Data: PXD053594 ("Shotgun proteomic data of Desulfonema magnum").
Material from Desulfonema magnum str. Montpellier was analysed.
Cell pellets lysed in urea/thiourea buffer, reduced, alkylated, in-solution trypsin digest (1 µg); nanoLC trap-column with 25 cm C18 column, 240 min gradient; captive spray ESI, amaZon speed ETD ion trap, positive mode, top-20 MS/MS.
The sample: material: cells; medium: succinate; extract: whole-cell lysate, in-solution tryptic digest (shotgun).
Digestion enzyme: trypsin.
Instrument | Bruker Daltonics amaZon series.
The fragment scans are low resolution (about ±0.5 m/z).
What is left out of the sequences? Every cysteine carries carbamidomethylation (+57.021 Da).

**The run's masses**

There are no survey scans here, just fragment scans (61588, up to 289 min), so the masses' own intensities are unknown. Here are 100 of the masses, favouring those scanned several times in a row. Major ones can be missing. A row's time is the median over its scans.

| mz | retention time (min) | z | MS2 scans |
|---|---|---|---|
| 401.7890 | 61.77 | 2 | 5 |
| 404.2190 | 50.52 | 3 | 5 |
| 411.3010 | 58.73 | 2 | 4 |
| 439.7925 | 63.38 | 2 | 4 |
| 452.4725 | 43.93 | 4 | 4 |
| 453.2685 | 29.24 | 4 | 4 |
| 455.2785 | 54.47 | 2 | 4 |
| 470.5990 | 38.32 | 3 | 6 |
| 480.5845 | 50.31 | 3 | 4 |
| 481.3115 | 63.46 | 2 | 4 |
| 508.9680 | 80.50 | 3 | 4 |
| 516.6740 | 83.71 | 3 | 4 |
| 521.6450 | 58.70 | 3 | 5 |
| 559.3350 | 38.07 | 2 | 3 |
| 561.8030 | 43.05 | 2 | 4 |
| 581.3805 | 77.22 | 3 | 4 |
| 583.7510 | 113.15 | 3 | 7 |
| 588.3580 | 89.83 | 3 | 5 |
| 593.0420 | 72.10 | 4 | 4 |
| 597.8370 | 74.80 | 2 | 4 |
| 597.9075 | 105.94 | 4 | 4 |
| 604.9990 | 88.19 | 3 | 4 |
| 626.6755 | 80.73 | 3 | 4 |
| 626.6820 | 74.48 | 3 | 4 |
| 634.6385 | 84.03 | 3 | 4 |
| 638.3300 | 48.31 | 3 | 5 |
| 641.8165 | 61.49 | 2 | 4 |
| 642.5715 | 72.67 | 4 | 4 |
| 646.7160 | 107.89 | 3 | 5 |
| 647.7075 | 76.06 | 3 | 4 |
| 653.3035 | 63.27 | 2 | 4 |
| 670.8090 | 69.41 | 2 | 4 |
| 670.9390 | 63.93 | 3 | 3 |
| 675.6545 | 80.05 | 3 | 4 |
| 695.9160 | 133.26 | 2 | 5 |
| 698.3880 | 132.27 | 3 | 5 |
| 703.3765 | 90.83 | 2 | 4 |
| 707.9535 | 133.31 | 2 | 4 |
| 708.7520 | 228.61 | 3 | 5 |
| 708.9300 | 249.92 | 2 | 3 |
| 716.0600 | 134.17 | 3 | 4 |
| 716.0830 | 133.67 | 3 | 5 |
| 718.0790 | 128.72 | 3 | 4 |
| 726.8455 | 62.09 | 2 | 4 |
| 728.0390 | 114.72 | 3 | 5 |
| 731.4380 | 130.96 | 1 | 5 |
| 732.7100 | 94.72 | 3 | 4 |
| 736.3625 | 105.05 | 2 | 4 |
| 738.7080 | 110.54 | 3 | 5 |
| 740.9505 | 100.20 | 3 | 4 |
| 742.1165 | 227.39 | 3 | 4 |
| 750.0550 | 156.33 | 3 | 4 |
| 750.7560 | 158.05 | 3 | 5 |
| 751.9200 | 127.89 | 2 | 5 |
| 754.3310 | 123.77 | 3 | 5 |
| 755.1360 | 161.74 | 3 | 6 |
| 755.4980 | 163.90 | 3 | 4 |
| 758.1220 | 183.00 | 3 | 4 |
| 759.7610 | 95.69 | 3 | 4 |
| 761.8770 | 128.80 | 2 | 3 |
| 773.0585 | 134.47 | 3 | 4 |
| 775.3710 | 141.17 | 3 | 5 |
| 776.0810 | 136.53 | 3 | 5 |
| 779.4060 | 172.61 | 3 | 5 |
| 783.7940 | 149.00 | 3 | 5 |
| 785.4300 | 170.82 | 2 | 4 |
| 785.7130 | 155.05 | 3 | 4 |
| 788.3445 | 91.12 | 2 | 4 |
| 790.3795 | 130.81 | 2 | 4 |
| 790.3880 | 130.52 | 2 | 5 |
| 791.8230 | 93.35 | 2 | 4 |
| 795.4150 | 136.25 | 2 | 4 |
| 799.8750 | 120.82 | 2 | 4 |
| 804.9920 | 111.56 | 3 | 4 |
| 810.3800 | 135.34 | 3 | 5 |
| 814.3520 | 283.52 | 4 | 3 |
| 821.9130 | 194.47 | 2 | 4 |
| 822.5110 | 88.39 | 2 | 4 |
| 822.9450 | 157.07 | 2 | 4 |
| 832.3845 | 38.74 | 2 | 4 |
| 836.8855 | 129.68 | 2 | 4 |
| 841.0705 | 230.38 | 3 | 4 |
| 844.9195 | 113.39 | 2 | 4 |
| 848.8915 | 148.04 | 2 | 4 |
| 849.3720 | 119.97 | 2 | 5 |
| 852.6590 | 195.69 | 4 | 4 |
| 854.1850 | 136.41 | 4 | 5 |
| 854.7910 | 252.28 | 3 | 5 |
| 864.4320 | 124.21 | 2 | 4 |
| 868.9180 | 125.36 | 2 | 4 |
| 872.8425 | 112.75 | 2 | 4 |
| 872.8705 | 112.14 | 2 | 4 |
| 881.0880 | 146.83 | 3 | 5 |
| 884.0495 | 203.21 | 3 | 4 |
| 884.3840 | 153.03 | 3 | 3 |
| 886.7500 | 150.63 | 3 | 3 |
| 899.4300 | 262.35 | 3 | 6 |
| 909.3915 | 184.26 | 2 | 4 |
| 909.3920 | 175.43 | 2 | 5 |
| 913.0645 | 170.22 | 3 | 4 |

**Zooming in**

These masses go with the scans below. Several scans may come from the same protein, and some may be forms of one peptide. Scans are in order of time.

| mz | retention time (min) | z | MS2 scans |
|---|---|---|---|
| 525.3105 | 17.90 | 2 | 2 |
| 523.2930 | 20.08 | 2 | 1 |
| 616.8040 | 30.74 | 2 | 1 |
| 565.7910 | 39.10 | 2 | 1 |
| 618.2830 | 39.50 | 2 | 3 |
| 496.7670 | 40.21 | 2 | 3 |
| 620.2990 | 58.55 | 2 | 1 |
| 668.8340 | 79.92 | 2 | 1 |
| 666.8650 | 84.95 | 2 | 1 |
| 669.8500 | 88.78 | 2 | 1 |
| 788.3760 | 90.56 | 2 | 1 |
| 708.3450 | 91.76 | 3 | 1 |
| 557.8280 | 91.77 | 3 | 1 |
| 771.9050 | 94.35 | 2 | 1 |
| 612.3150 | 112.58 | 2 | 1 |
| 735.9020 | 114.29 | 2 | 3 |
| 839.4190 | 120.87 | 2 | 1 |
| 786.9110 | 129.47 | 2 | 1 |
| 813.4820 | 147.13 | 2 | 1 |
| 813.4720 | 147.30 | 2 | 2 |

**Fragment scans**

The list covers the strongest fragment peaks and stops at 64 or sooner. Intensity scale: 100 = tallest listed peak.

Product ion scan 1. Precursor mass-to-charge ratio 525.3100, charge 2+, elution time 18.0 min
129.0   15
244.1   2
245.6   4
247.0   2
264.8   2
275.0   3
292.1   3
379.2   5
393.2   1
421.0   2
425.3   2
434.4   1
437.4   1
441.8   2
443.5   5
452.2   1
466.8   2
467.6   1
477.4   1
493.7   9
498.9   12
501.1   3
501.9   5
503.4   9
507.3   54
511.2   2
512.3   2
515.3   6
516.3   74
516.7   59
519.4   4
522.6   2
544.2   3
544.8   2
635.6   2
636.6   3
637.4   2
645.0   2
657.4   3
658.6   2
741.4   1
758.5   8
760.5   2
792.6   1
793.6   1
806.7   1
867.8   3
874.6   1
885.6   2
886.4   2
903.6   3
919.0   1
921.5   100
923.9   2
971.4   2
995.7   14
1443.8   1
Top candidate: KYTKPSTPK [strong]
Protein: Uncharacterized protein (dnm_084240, A0A975BV51)
Labelled peaks:
129.0: y(1)-H2O
244.1: y(2)
275.0: b(2)-NH3
292.1: b(2)
503.4: b(4)-H2O
516.3: precursor-H2O++
657.4: y(6)
758.5: y(7)
885.6: b(8)-H2O
921.5: y(8)

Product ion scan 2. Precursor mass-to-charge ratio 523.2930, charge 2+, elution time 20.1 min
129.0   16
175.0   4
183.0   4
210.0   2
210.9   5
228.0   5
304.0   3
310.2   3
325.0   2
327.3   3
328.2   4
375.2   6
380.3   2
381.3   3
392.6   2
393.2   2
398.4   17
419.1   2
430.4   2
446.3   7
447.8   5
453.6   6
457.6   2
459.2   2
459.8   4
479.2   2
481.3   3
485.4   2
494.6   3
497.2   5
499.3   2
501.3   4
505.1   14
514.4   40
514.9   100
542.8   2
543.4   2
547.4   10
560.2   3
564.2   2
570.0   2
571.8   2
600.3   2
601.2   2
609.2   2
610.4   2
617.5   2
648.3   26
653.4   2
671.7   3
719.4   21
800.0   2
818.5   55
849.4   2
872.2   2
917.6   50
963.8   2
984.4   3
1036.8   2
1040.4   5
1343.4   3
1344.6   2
Top candidate: KVVATTAAER [very strong]
Protein: Cyclohex-1-ene-1-carbonyl-CoA dehydrogenase (bcd, A0A975BPD5)
Labelled peaks:
310.2: b(3)-NH3
327.3: b(3)
375.2: y(3)
380.3: b(4)-H2O
381.3: b(4)-NH3
398.4: b(4)
446.3: y(4)
481.3: b(5)-H2O
499.3: b(5)
514.4: precursor-H2O++
547.4: y(5)
600.3: b(6)
648.3: y(6)
653.4: b(7)-H2O
719.4: y(7)
818.5: y(8)
917.6: y(9)

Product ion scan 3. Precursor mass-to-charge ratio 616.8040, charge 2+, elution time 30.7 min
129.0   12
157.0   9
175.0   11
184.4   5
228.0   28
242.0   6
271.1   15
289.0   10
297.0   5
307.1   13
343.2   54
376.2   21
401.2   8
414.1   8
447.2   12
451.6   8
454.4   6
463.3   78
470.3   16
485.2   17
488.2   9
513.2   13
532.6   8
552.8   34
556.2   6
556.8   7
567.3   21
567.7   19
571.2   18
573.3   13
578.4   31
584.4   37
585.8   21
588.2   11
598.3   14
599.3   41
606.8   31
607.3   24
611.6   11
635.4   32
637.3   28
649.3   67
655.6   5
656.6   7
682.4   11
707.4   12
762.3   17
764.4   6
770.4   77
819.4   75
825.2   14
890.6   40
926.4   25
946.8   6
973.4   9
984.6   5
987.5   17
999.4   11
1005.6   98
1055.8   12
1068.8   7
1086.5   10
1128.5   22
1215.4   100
Top candidate: VKDAGLADGVCK [very strong]
Protein: DsrE/F-like protein domain-containing protein (dnm_072240, A0A975BSV2)
Labelled peaks:
129.0: y(1)-H2O
228.0: b(2)
289.0: y(2)-H2O
307.1: y(2)
343.2: b(3)
401.2: y(8)-H2O++
414.1: b(4)
454.4: b(5)-NH3
463.3: y(4)
567.3: b(6)-NH3 or y(11)++
578.4: y(5)
584.4: b(6)
637.3: b(7)-H2O
649.3: y(6)
655.6: b(7)
762.3: y(7)
770.4: b(8)
819.4: y(8)
890.6: y(9)
926.4: b(10)
987.5: y(10)-H2O
1005.6: y(10)
1086.5: b(11)

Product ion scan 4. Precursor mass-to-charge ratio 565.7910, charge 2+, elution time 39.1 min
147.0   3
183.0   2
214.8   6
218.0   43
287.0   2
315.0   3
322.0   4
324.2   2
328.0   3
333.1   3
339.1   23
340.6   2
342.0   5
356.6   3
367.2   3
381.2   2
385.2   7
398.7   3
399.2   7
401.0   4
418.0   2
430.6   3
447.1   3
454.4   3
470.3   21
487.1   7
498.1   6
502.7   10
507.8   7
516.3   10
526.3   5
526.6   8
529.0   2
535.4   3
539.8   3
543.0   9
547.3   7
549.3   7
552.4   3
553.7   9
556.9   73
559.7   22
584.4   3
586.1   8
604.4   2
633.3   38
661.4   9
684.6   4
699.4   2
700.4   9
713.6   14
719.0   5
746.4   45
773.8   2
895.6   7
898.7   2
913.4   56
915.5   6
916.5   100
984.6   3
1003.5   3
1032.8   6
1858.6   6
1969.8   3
Top candidate: VDGIIYHDAK [very strong]
Protein: 2-hydroxyglutaryl-CoA dehydratase, D-component (dnm_025890, A0A975GME0)
Labelled peaks:
147.0: y(1)
218.0: y(2)
333.1: y(3)
367.2: b(4)-H2O
385.2: b(4)
470.3: y(4)
516.3: y(9)++
556.9: precursor-H2O++
633.3: y(5)
661.4: b(6)
746.4: y(6)
895.6: b(8)-H2O
913.4: b(8)
916.5: y(8)
984.6: b(9)

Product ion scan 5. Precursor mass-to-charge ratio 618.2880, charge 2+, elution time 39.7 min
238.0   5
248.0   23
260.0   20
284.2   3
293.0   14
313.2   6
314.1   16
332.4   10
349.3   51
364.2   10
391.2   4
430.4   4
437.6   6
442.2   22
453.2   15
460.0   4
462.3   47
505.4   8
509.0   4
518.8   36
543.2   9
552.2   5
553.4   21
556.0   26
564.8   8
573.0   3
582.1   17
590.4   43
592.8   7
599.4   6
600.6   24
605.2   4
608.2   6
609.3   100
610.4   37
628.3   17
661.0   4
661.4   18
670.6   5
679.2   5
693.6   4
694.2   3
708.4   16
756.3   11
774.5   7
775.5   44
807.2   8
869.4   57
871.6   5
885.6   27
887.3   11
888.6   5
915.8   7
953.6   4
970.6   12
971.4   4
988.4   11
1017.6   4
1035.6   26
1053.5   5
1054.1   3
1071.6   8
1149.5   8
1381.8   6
Top candidate: EAMQDAQITTK [very strong]
Protein: propanoyl-CoA C-acyltransferase (dnm_055560, A0A975BR19)
Labelled peaks:
314.1: b(3)-H2O
349.3: y(3)
442.2: b(4)-H2O
462.3: y(4)
518.8: y(9)++
590.4: y(5)
609.3: precursor-H2O++
628.3: b(6)-H2O
661.4: y(6)
756.3: b(7)-H2O
774.5: b(7)
869.4: b(8)-H2O
970.6: b(9)-H2O
988.4: b(9)
1017.6: y(9)-H2O
1035.6: y(9)
1071.6: b(10)-H2O

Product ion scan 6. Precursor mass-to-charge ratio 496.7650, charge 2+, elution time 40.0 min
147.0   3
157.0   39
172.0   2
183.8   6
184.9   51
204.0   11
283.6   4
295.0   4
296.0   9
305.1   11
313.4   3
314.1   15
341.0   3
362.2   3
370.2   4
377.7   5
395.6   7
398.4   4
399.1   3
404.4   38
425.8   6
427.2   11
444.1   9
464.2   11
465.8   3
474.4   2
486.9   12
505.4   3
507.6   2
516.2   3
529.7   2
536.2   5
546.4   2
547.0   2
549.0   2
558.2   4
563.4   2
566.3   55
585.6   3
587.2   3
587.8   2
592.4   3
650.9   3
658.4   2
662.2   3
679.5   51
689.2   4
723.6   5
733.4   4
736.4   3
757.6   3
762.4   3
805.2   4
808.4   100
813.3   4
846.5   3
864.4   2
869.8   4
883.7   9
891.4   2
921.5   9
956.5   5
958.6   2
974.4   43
Top candidate: AIEICTTGK [very strong]
Protein: Enoyl-CoA hydratase/isomerase (dnm_055580, A0A975GQ43)
Labelled peaks:
147.0: y(1)
157.0: a(2)
184.9: b(2)
204.0: y(2)
296.0: b(3)-H2O
305.1: y(3)
314.1: b(3)
404.4: y(7)++
427.2: b(4)
566.3: y(5)
587.2: b(5)
662.2: y(6)-NH3
679.5: y(6)
808.4: y(7)
846.5: b(8)
921.5: y(8)

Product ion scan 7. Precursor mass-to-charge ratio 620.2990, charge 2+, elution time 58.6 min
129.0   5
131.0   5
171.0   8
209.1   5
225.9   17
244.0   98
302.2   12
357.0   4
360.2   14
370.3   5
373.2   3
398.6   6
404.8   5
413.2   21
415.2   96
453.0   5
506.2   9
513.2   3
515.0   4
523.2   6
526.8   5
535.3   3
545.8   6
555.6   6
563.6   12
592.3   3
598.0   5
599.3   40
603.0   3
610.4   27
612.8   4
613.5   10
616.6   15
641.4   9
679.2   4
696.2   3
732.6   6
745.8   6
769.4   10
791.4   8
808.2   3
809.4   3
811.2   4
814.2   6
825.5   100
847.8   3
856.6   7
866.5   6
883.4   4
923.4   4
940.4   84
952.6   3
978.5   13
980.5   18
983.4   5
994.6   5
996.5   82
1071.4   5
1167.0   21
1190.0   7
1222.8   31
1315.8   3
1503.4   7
Top candidate: LGEDPEQNIPK [very strong]
Protein: Pyruvate carboxyltransferase family protein (dnm_037070, A0A975GP93)
Labelled peaks:
129.0: y(1)-H2O
171.0: b(2)
225.9: y(2)-H2O
244.0: y(2)
357.0: y(3)
413.2: y(7)++
415.2: b(4)
535.3: y(9)++
563.6: y(10)++
599.3: y(5)
641.4: b(6)
769.4: b(7)
825.5: y(7)
866.5: b(8)-NH3
883.4: b(8)
923.4: y(8)-NH3
940.4: y(8)
978.5: b(9)-H2O
996.5: b(9)

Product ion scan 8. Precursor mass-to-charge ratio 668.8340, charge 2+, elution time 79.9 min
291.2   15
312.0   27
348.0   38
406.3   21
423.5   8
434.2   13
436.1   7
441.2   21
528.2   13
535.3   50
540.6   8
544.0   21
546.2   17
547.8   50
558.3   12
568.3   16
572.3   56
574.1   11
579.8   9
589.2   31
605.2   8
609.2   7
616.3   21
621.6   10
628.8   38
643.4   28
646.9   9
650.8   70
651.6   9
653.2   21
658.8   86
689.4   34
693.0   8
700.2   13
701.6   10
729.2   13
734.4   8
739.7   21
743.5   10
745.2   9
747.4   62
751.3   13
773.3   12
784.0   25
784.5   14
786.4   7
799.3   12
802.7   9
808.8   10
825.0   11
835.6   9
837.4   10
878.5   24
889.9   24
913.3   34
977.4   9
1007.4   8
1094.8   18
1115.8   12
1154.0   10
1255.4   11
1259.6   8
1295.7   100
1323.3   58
Top candidate: EISEMVLEDSGK [very strong]
Protein: Uncharacterized protein (dnm_084240, A0A975BV51)
Labelled peaks:
291.2: y(3)
406.3: y(4)
441.2: b(4)-H2O
535.3: y(5)
547.8: y(10)++
572.3: b(5)-H2O
689.4: b(6)
747.4: y(7)
878.5: y(8)
1007.4: y(9)

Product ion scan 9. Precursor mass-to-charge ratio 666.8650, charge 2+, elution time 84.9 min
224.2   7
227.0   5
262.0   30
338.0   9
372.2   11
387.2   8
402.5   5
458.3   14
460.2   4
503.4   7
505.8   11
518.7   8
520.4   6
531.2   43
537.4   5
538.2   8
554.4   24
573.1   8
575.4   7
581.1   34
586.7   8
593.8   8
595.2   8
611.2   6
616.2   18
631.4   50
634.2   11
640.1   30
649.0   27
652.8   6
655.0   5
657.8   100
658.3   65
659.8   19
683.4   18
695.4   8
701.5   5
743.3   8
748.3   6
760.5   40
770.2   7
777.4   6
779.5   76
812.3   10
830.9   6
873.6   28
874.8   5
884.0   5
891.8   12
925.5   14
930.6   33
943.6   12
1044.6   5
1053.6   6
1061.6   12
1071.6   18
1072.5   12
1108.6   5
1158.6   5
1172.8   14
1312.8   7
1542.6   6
Top candidate: ATVMGLQELQSR [very strong]
Protein: Small ribosomal subunit protein uS5 (rpsE, A0A975BH33)
Labelled peaks:
460.2: b(5)
503.4: y(4)
531.2: y(9)++
581.1: y(10)++
631.4: y(11)++
657.8: precursor-H2O++
683.4: b(7)-H2O
701.5: b(7)
760.5: y(6)
812.3: b(8)-H2O
873.6: y(7)
925.5: b(9)-H2O
930.6: y(8)
943.6: b(9)
1044.6: y(9)-NH3
1053.6: b(10)-H2O
1061.6: y(9)
1071.6: b(10)
1072.5: b(10) isotope
1158.6: b(11)

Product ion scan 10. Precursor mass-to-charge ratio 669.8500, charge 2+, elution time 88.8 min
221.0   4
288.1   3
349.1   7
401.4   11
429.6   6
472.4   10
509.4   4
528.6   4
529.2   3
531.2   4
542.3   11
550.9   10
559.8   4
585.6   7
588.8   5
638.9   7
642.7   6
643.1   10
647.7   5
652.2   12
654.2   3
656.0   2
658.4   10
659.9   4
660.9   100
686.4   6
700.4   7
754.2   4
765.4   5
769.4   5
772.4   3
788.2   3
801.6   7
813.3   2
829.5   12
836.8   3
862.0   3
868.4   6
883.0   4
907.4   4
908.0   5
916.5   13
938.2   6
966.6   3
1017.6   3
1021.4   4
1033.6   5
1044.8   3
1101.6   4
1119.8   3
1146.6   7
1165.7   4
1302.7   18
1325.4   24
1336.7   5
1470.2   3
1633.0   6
Top candidate: YGTTSEDLALIR [very strong]
Protein: propanoyl-CoA C-acyltransferase (dnm_055560, A0A975BR19)
Labelled peaks:
221.0: b(2)
288.1: y(2)
401.4: y(3)
472.4: y(4)
509.4: y(9)++
550.9: y(10)-H2O++
559.8: y(10)++
585.6: y(5)
660.9: precursor-H2O++
700.4: y(6)
754.2: b(7)
829.5: y(7)
916.5: y(8)
938.2: b(9)
1017.6: y(9)
1033.6: b(10)-H2O
1101.6: y(10)-NH3
1146.6: b(11)-H2O

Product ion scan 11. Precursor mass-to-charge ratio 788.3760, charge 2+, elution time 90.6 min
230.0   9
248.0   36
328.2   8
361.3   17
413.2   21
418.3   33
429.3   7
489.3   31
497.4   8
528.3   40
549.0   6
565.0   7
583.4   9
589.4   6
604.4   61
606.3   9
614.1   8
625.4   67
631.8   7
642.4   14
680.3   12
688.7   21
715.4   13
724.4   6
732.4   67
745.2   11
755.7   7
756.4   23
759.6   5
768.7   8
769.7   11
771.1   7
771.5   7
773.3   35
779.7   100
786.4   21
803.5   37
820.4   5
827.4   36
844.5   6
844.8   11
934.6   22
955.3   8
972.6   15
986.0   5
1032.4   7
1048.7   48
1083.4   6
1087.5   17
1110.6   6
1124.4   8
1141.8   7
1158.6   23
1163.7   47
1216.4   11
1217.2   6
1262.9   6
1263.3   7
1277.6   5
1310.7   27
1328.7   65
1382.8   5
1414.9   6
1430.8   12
Top candidate: AELVDNMAQDAGITK [very strong]
Protein: DNA-binding protein (hup, A0A975BPR6)
Labelled peaks:
248.0: y(2)
361.3: y(3)
413.2: b(4)
418.3: y(4)
489.3: y(5)
528.3: b(5)
604.4: y(6)
631.8: y(12)++
642.4: b(6)
688.7: y(13)++
715.4: y(7)-NH3
732.4: y(7)
756.4: b(7)-NH3
773.3: b(7)
779.7: precursor-H2O++
786.4: y(8)-NH3
803.5: y(8)
827.4: b(8)-NH3
844.5: b(8)
934.6: y(9)
972.6: b(9)
1048.7: y(10)
1087.5: b(10)
1158.6: b(11)
1163.7: y(11)
1310.7: b(13)-H2O
1328.7: b(13)

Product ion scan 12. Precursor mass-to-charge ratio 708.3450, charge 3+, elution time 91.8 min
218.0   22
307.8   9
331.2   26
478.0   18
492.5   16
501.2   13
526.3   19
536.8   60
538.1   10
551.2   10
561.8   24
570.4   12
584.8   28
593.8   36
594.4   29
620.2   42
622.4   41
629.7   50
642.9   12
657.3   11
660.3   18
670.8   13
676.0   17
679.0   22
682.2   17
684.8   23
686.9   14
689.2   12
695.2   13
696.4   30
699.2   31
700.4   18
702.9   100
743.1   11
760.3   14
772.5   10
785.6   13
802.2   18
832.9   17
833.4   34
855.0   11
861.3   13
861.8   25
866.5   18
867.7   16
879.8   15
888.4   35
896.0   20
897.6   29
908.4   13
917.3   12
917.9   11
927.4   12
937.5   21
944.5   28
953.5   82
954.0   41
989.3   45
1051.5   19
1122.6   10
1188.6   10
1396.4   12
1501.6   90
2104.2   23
Top candidate: RPLIYAATDANADEYGAIAK [very strong]
Protein: Acetyl-CoA decarbonylase/synthase complex, subunit gamma (cdhE, A0A975BHJ2)
Labelled peaks:
218.0: y(2)
331.2: y(3)
501.2: b(9)++
526.3: y(10)++
536.8: b(10)++
561.8: y(11)++
584.8: b(11)-H2O++
593.8: b(11)++
620.2: b(12)-H2O++
622.4: y(6)
629.7: b(12)++
686.9: b(13)++
696.4: b(6)-H2O or y(14)-H2O++
785.6: b(7)
832.9: b(15)++
861.8: b(16)++
866.5: y(8)
888.4: b(17)-H2O++ or b(17)-NH3++
937.5: y(9)
944.5: b(18)-H2O++
953.5: b(18)++
989.3: b(19)++
1051.5: y(10)
1122.6: y(11)
1501.6: b(14)

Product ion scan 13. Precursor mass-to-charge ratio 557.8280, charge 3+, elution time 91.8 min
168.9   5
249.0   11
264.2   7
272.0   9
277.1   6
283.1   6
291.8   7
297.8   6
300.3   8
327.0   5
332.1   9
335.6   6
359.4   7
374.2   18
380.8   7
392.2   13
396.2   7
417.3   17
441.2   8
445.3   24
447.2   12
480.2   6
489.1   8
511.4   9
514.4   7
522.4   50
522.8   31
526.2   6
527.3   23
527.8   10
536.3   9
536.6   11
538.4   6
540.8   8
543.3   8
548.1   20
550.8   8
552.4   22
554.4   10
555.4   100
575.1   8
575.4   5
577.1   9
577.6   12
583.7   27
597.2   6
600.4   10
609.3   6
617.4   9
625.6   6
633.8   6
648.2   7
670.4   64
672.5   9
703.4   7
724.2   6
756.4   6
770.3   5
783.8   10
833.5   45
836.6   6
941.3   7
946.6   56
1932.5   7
Top candidate: no reliable match

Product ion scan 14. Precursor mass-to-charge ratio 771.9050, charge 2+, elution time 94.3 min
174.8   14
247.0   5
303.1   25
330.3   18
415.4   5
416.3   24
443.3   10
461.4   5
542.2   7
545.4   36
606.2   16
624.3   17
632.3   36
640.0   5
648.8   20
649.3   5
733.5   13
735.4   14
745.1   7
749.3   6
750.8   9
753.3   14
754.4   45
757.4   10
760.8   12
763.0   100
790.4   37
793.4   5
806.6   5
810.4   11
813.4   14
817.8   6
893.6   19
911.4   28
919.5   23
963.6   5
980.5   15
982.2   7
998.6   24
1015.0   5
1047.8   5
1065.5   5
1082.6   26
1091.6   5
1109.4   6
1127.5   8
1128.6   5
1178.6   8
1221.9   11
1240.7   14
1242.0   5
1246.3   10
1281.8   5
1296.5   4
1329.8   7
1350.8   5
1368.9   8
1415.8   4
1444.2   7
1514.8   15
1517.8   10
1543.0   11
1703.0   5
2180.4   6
Top candidate: VFTIYEGTSEIQR [very strong]
Protein: Cyclohex-1-ene-1-carbonyl-CoA dehydrogenase (bcd, A0A975BPD5)
Labelled peaks:
247.0: b(2)
303.1: y(2)
330.3: b(3)-H2O
416.3: y(3)
443.3: b(4)-H2O
461.4: b(4)
545.4: y(4)
606.2: b(5)-H2O
624.3: b(5)
632.3: y(5)
640.0: y(11)-H2O++
648.8: y(11)++
733.5: y(6)
735.4: b(6)-H2O
753.3: b(6)
763.0: precursor-H2O++
790.4: y(7)
793.4: b(7)-NH3
810.4: b(7)
893.6: b(8)-H2O
911.4: b(8)
919.5: y(8)
980.5: b(9)-H2O
998.6: b(9)
1065.5: y(9)-NH3
1082.6: y(9)
1109.4: b(10)-H2O
1127.5: b(10)
1128.6: b(10) isotope
1178.6: y(10)-NH3
1240.7: b(11)
1296.5: y(11)
1350.8: b(12)-H2O
1368.9: b(12)

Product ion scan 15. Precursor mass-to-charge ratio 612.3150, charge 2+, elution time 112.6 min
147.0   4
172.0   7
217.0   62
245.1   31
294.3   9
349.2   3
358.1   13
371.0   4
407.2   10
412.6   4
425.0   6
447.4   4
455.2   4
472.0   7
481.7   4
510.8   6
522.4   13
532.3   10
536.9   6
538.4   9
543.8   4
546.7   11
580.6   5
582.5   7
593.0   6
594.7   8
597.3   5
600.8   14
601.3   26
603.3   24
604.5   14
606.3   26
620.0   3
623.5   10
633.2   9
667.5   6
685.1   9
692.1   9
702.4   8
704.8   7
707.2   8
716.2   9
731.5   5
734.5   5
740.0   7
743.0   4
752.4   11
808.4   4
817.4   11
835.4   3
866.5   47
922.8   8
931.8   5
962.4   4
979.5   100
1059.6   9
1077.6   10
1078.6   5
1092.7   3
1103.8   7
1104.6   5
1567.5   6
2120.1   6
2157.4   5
Top candidate: MIINETDLFK [very strong]
Protein: Cyclic nucleotide-binding domain-containing protein (dnm_000340, A0A975GJY1)
Labelled peaks:
147.0: y(1)
217.0: a(2)
245.1: b(2)
294.3: y(2)
358.1: b(3)
407.2: y(3)
455.2: b(4)-NH3
472.0: b(4)
522.4: y(4)
546.7: y(9)++
601.3: b(5)
603.3: precursor-H2O++
606.3: y(5)-NH3
623.5: y(5)
685.1: b(6)-NH3
702.4: b(6)
734.5: y(6)-H2O
752.4: y(6)
817.4: b(7)
866.5: y(7)
962.4: y(8)-NH3
979.5: y(8)
1059.6: b(9)-H2O
1077.6: b(9)
1078.6: b(9) isotope
1092.7: y(9)

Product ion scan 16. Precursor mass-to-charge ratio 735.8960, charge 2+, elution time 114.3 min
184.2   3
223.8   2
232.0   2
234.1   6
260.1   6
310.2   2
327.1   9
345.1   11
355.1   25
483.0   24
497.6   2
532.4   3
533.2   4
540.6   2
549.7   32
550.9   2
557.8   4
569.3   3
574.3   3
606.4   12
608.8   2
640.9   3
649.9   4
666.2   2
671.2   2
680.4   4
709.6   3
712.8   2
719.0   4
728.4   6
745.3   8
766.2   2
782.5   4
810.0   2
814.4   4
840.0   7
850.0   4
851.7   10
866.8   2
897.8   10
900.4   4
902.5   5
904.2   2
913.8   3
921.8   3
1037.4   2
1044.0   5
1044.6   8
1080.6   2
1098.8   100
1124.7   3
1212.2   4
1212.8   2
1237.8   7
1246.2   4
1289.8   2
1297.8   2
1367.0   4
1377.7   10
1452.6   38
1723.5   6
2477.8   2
Top candidate: DGSIPVNVDGGLLSK [very strong]
Protein: propanoyl-CoA C-acyltransferase (dnm_055560, A0A975BR19)
Labelled peaks:
232.0: a(3)
234.1: y(2)
260.1: b(3)
345.1: a(4) or y(7)++
355.1: b(4)-H2O
549.7: y(11)++
569.3: b(6)
574.3: y(6)
606.4: y(12)++
649.9: y(13)++
666.2: b(7)-NH3
782.5: b(8)
897.8: b(9)
902.5: y(9)
1080.6: y(11)-H2O
1098.8: y(11)
1124.7: b(12)
1237.8: b(13)

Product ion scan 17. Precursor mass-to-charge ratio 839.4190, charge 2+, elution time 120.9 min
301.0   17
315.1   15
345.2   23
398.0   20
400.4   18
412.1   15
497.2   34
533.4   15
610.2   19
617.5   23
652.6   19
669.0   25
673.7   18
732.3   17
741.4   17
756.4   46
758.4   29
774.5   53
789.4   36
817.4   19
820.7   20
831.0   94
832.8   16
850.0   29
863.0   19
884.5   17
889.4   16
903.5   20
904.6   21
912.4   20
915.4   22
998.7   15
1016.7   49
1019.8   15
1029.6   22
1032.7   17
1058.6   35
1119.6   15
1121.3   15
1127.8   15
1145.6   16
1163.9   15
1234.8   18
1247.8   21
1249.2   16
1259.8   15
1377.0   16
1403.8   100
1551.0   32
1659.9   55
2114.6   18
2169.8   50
Top candidate: TNVEAFIEQLEEKK [very strong]
Protein: 2-hydroxyglutaryl-CoA dehydratase, D-component (dnm_025890, A0A975GME0)
Labelled peaks:
497.2: b(5)-H2O
533.4: y(4)
673.7: y(11)-H2O++
756.4: y(6)-H2O
758.4: b(7)-NH3
774.5: y(6)
903.5: y(7)
904.6: b(8)
1016.7: y(8)
1032.7: b(9)
1145.6: b(10)
1234.8: y(10)
1403.8: b(12)

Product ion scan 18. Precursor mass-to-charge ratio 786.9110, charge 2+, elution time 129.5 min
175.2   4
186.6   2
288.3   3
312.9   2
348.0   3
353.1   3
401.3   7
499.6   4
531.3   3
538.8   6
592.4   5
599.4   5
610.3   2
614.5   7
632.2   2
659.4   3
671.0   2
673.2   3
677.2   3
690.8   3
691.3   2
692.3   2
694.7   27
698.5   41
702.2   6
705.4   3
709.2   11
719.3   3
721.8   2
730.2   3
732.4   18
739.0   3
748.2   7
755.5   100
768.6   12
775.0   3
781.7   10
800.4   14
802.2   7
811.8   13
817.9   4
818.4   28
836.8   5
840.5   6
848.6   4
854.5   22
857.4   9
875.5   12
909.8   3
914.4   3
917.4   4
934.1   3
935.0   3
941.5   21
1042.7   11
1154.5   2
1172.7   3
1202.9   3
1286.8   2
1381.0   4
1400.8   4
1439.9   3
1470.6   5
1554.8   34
Top candidate: IAWCTSVGPAELLR [very strong]
Protein: 2-hydroxyglutaryl-CoA dehydratase, D-component (dnm_025890, A0A975GME0)
Labelled peaks:
175.2: y(1)
288.3: y(2)
401.3: y(3)
531.3: b(4)
632.2: b(5)
691.3: a(6)
694.7: y(12)++
698.5: y(6)
719.3: b(6)
755.5: y(7)
800.4: b(7)-H2O
818.4: b(7)
854.5: y(8)
857.4: b(8)-H2O
875.5: b(8)
941.5: y(9)
1042.7: y(10)
1154.5: b(11)-H2O

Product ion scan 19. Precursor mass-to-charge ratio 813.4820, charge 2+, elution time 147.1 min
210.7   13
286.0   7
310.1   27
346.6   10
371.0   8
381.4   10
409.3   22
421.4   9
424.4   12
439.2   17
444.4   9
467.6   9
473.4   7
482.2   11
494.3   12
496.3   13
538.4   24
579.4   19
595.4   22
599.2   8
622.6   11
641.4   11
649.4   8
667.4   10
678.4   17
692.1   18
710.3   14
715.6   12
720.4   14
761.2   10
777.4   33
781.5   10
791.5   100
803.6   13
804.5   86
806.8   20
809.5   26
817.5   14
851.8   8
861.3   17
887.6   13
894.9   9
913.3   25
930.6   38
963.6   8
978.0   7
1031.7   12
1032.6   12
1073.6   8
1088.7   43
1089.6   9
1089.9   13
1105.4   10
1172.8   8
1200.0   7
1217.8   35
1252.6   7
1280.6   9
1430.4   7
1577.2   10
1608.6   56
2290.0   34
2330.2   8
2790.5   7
Top candidate: VPLVEGTIPFEVIGR [very strong]
Protein: Small ribosomal subunit protein uS5 (rpsE, A0A975BH33)
Labelled peaks:
381.4: a(4)
409.3: b(4) or y(7)++
444.4: y(4)
538.4: b(5)
595.4: b(6)
678.4: b(7)-H2O
715.6: y(13)++
720.4: y(6)
781.5: a(8)
791.5: b(8)-H2O
804.5: precursor-H2O++
809.5: b(8)
817.5: y(7)
930.6: y(8)
1031.7: y(9)
1088.7: y(10)
1089.6: y(10) isotope
1217.8: y(11)

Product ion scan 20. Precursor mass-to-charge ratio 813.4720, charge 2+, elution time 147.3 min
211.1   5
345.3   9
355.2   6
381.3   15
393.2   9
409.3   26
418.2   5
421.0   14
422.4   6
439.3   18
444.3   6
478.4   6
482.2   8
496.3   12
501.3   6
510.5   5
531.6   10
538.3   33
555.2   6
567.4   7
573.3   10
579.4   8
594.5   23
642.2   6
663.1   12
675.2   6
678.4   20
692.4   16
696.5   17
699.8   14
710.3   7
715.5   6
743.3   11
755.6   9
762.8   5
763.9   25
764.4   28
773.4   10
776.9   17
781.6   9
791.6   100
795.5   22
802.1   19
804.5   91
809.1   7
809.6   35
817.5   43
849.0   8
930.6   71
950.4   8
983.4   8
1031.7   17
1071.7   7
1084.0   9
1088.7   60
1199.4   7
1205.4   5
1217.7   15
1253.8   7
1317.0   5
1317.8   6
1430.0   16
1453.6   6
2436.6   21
Same precursor as scan 19 and at about the same time. Shared peaks include that scan's b(8), y(4), y(7), y(8), y(9), y(10), y(11) and y(13)++.
Top candidate: VPLVEGTIPFEVIGR [very strong]
Protein: Small ribosomal subunit protein uS5 (rpsE, A0A975BH33)
Labelled peaks:
345.3: y(3)
381.3: a(4)
409.3: b(4)
444.3: y(4)
510.5: a(5)
538.3: b(5)
555.2: y(5)-H2O
567.4: a(6)
573.3: y(5)
678.4: b(7)-H2O
696.5: b(7)
715.5: y(13)++
764.4: y(14)++
781.6: a(8)
791.6: b(8)-H2O
804.5: precursor-H2O++
809.6: b(8)
817.5: y(7)
930.6: y(8)
1031.7: y(9)
1071.7: y(10)-NH3
1088.7: y(10)
1217.7: y(11)
1253.8: a(12)
1317.0: y(12)
1430.0: y(13)

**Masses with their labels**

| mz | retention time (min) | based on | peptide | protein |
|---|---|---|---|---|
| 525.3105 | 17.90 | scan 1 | KYTKPSTPK | Uncharacterized protein (A0A975BV51) |
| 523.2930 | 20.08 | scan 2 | KVVATTAAER | bcd |
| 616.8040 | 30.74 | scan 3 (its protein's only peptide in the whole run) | VKDAGLADGVCK | DsrE/F-like protein domain-containing protein (A0A975BSV2) (rests on one peptide) |
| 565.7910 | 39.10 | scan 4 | VDGIIYHDAK | 2-hydroxyglutaryl-CoA dehydratase, D-component (A0A975GME0) |
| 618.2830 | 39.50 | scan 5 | EAMQDAQITTK | propanoyl-CoA C-acyltransferase (A0A975BR19) |
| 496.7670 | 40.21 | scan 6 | AIEICTTGK | Enoyl-CoA hydratase/isomerase (A0A975GQ43) |
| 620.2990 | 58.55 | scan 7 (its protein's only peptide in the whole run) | LGEDPEQNIPK | Pyruvate carboxyltransferase family protein (A0A975GP93) (rests on one peptide) |
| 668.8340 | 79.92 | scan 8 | EISEMVLEDSGK | Uncharacterized protein (A0A975BV51) |
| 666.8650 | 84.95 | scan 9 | ATVMGLQELQSR | rpsE |
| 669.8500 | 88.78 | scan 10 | YGTTSEDLALIR | propanoyl-CoA C-acyltransferase (A0A975BR19) |
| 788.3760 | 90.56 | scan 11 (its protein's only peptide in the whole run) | AELVDNMAQDAGITK | hup (rests on one peptide) |
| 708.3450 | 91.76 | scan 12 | RPLIYAATDANADEYGAIAK | cdhE |
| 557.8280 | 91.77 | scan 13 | unknown | - |
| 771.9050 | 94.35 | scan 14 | VFTIYEGTSEIQR | bcd |
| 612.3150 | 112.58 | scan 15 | MIINETDLFK | Cyclic nucleotide-binding domain-containing protein (A0A975GJY1) |
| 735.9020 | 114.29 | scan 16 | DGSIPVNVDGGLLSK | propanoyl-CoA C-acyltransferase (A0A975BR19) |
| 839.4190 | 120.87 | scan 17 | TNVEAFIEQLEEKK | 2-hydroxyglutaryl-CoA dehydratase, D-component (A0A975GME0) |
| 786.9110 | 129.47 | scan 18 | IAWCTSVGPAELLR | 2-hydroxyglutaryl-CoA dehydratase, D-component (A0A975GME0) |
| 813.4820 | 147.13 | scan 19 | VPLVEGTIPFEVIGR | rpsE |
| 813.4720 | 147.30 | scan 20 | VPLVEGTIPFEVIGR | rpsE |

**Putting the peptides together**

- Scans 1 and 8: 2 peptides of Uncharacterized protein (dnm_084240, A0A975BV51). These scans cover residues 28-39 and 116-124 of its 202 residues.
- Scans 2 and 14: 2 peptides of Cyclohex-1-ene-1-carbonyl-CoA dehydrogenase (bcd, A0A975BPD5). These scans cover residues 25-34 and 361-373 of its 387 residues.
- Scans 4, 17 and 18: 3 peptides of 2-hydroxyglutaryl-CoA dehydratase, D-component (dnm_025890, A0A975GME0). These scans cover residues 40-53, 349-358 and 402-415 of its 415 residues.
- Scans 5, 10 and 16: 3 peptides of propanoyl-CoA C-acyltransferase (dnm_055560, A0A975BR19). These scans cover residues 32-42, 156-167 and 321-335 of its 388 residues.
- Scans 9, 19 and 20: 2 peptides of Small ribosomal subunit protein uS5 (rpsE, A0A975BH33). These scans cover residues 81-95 and 146-157 of its 171 residues.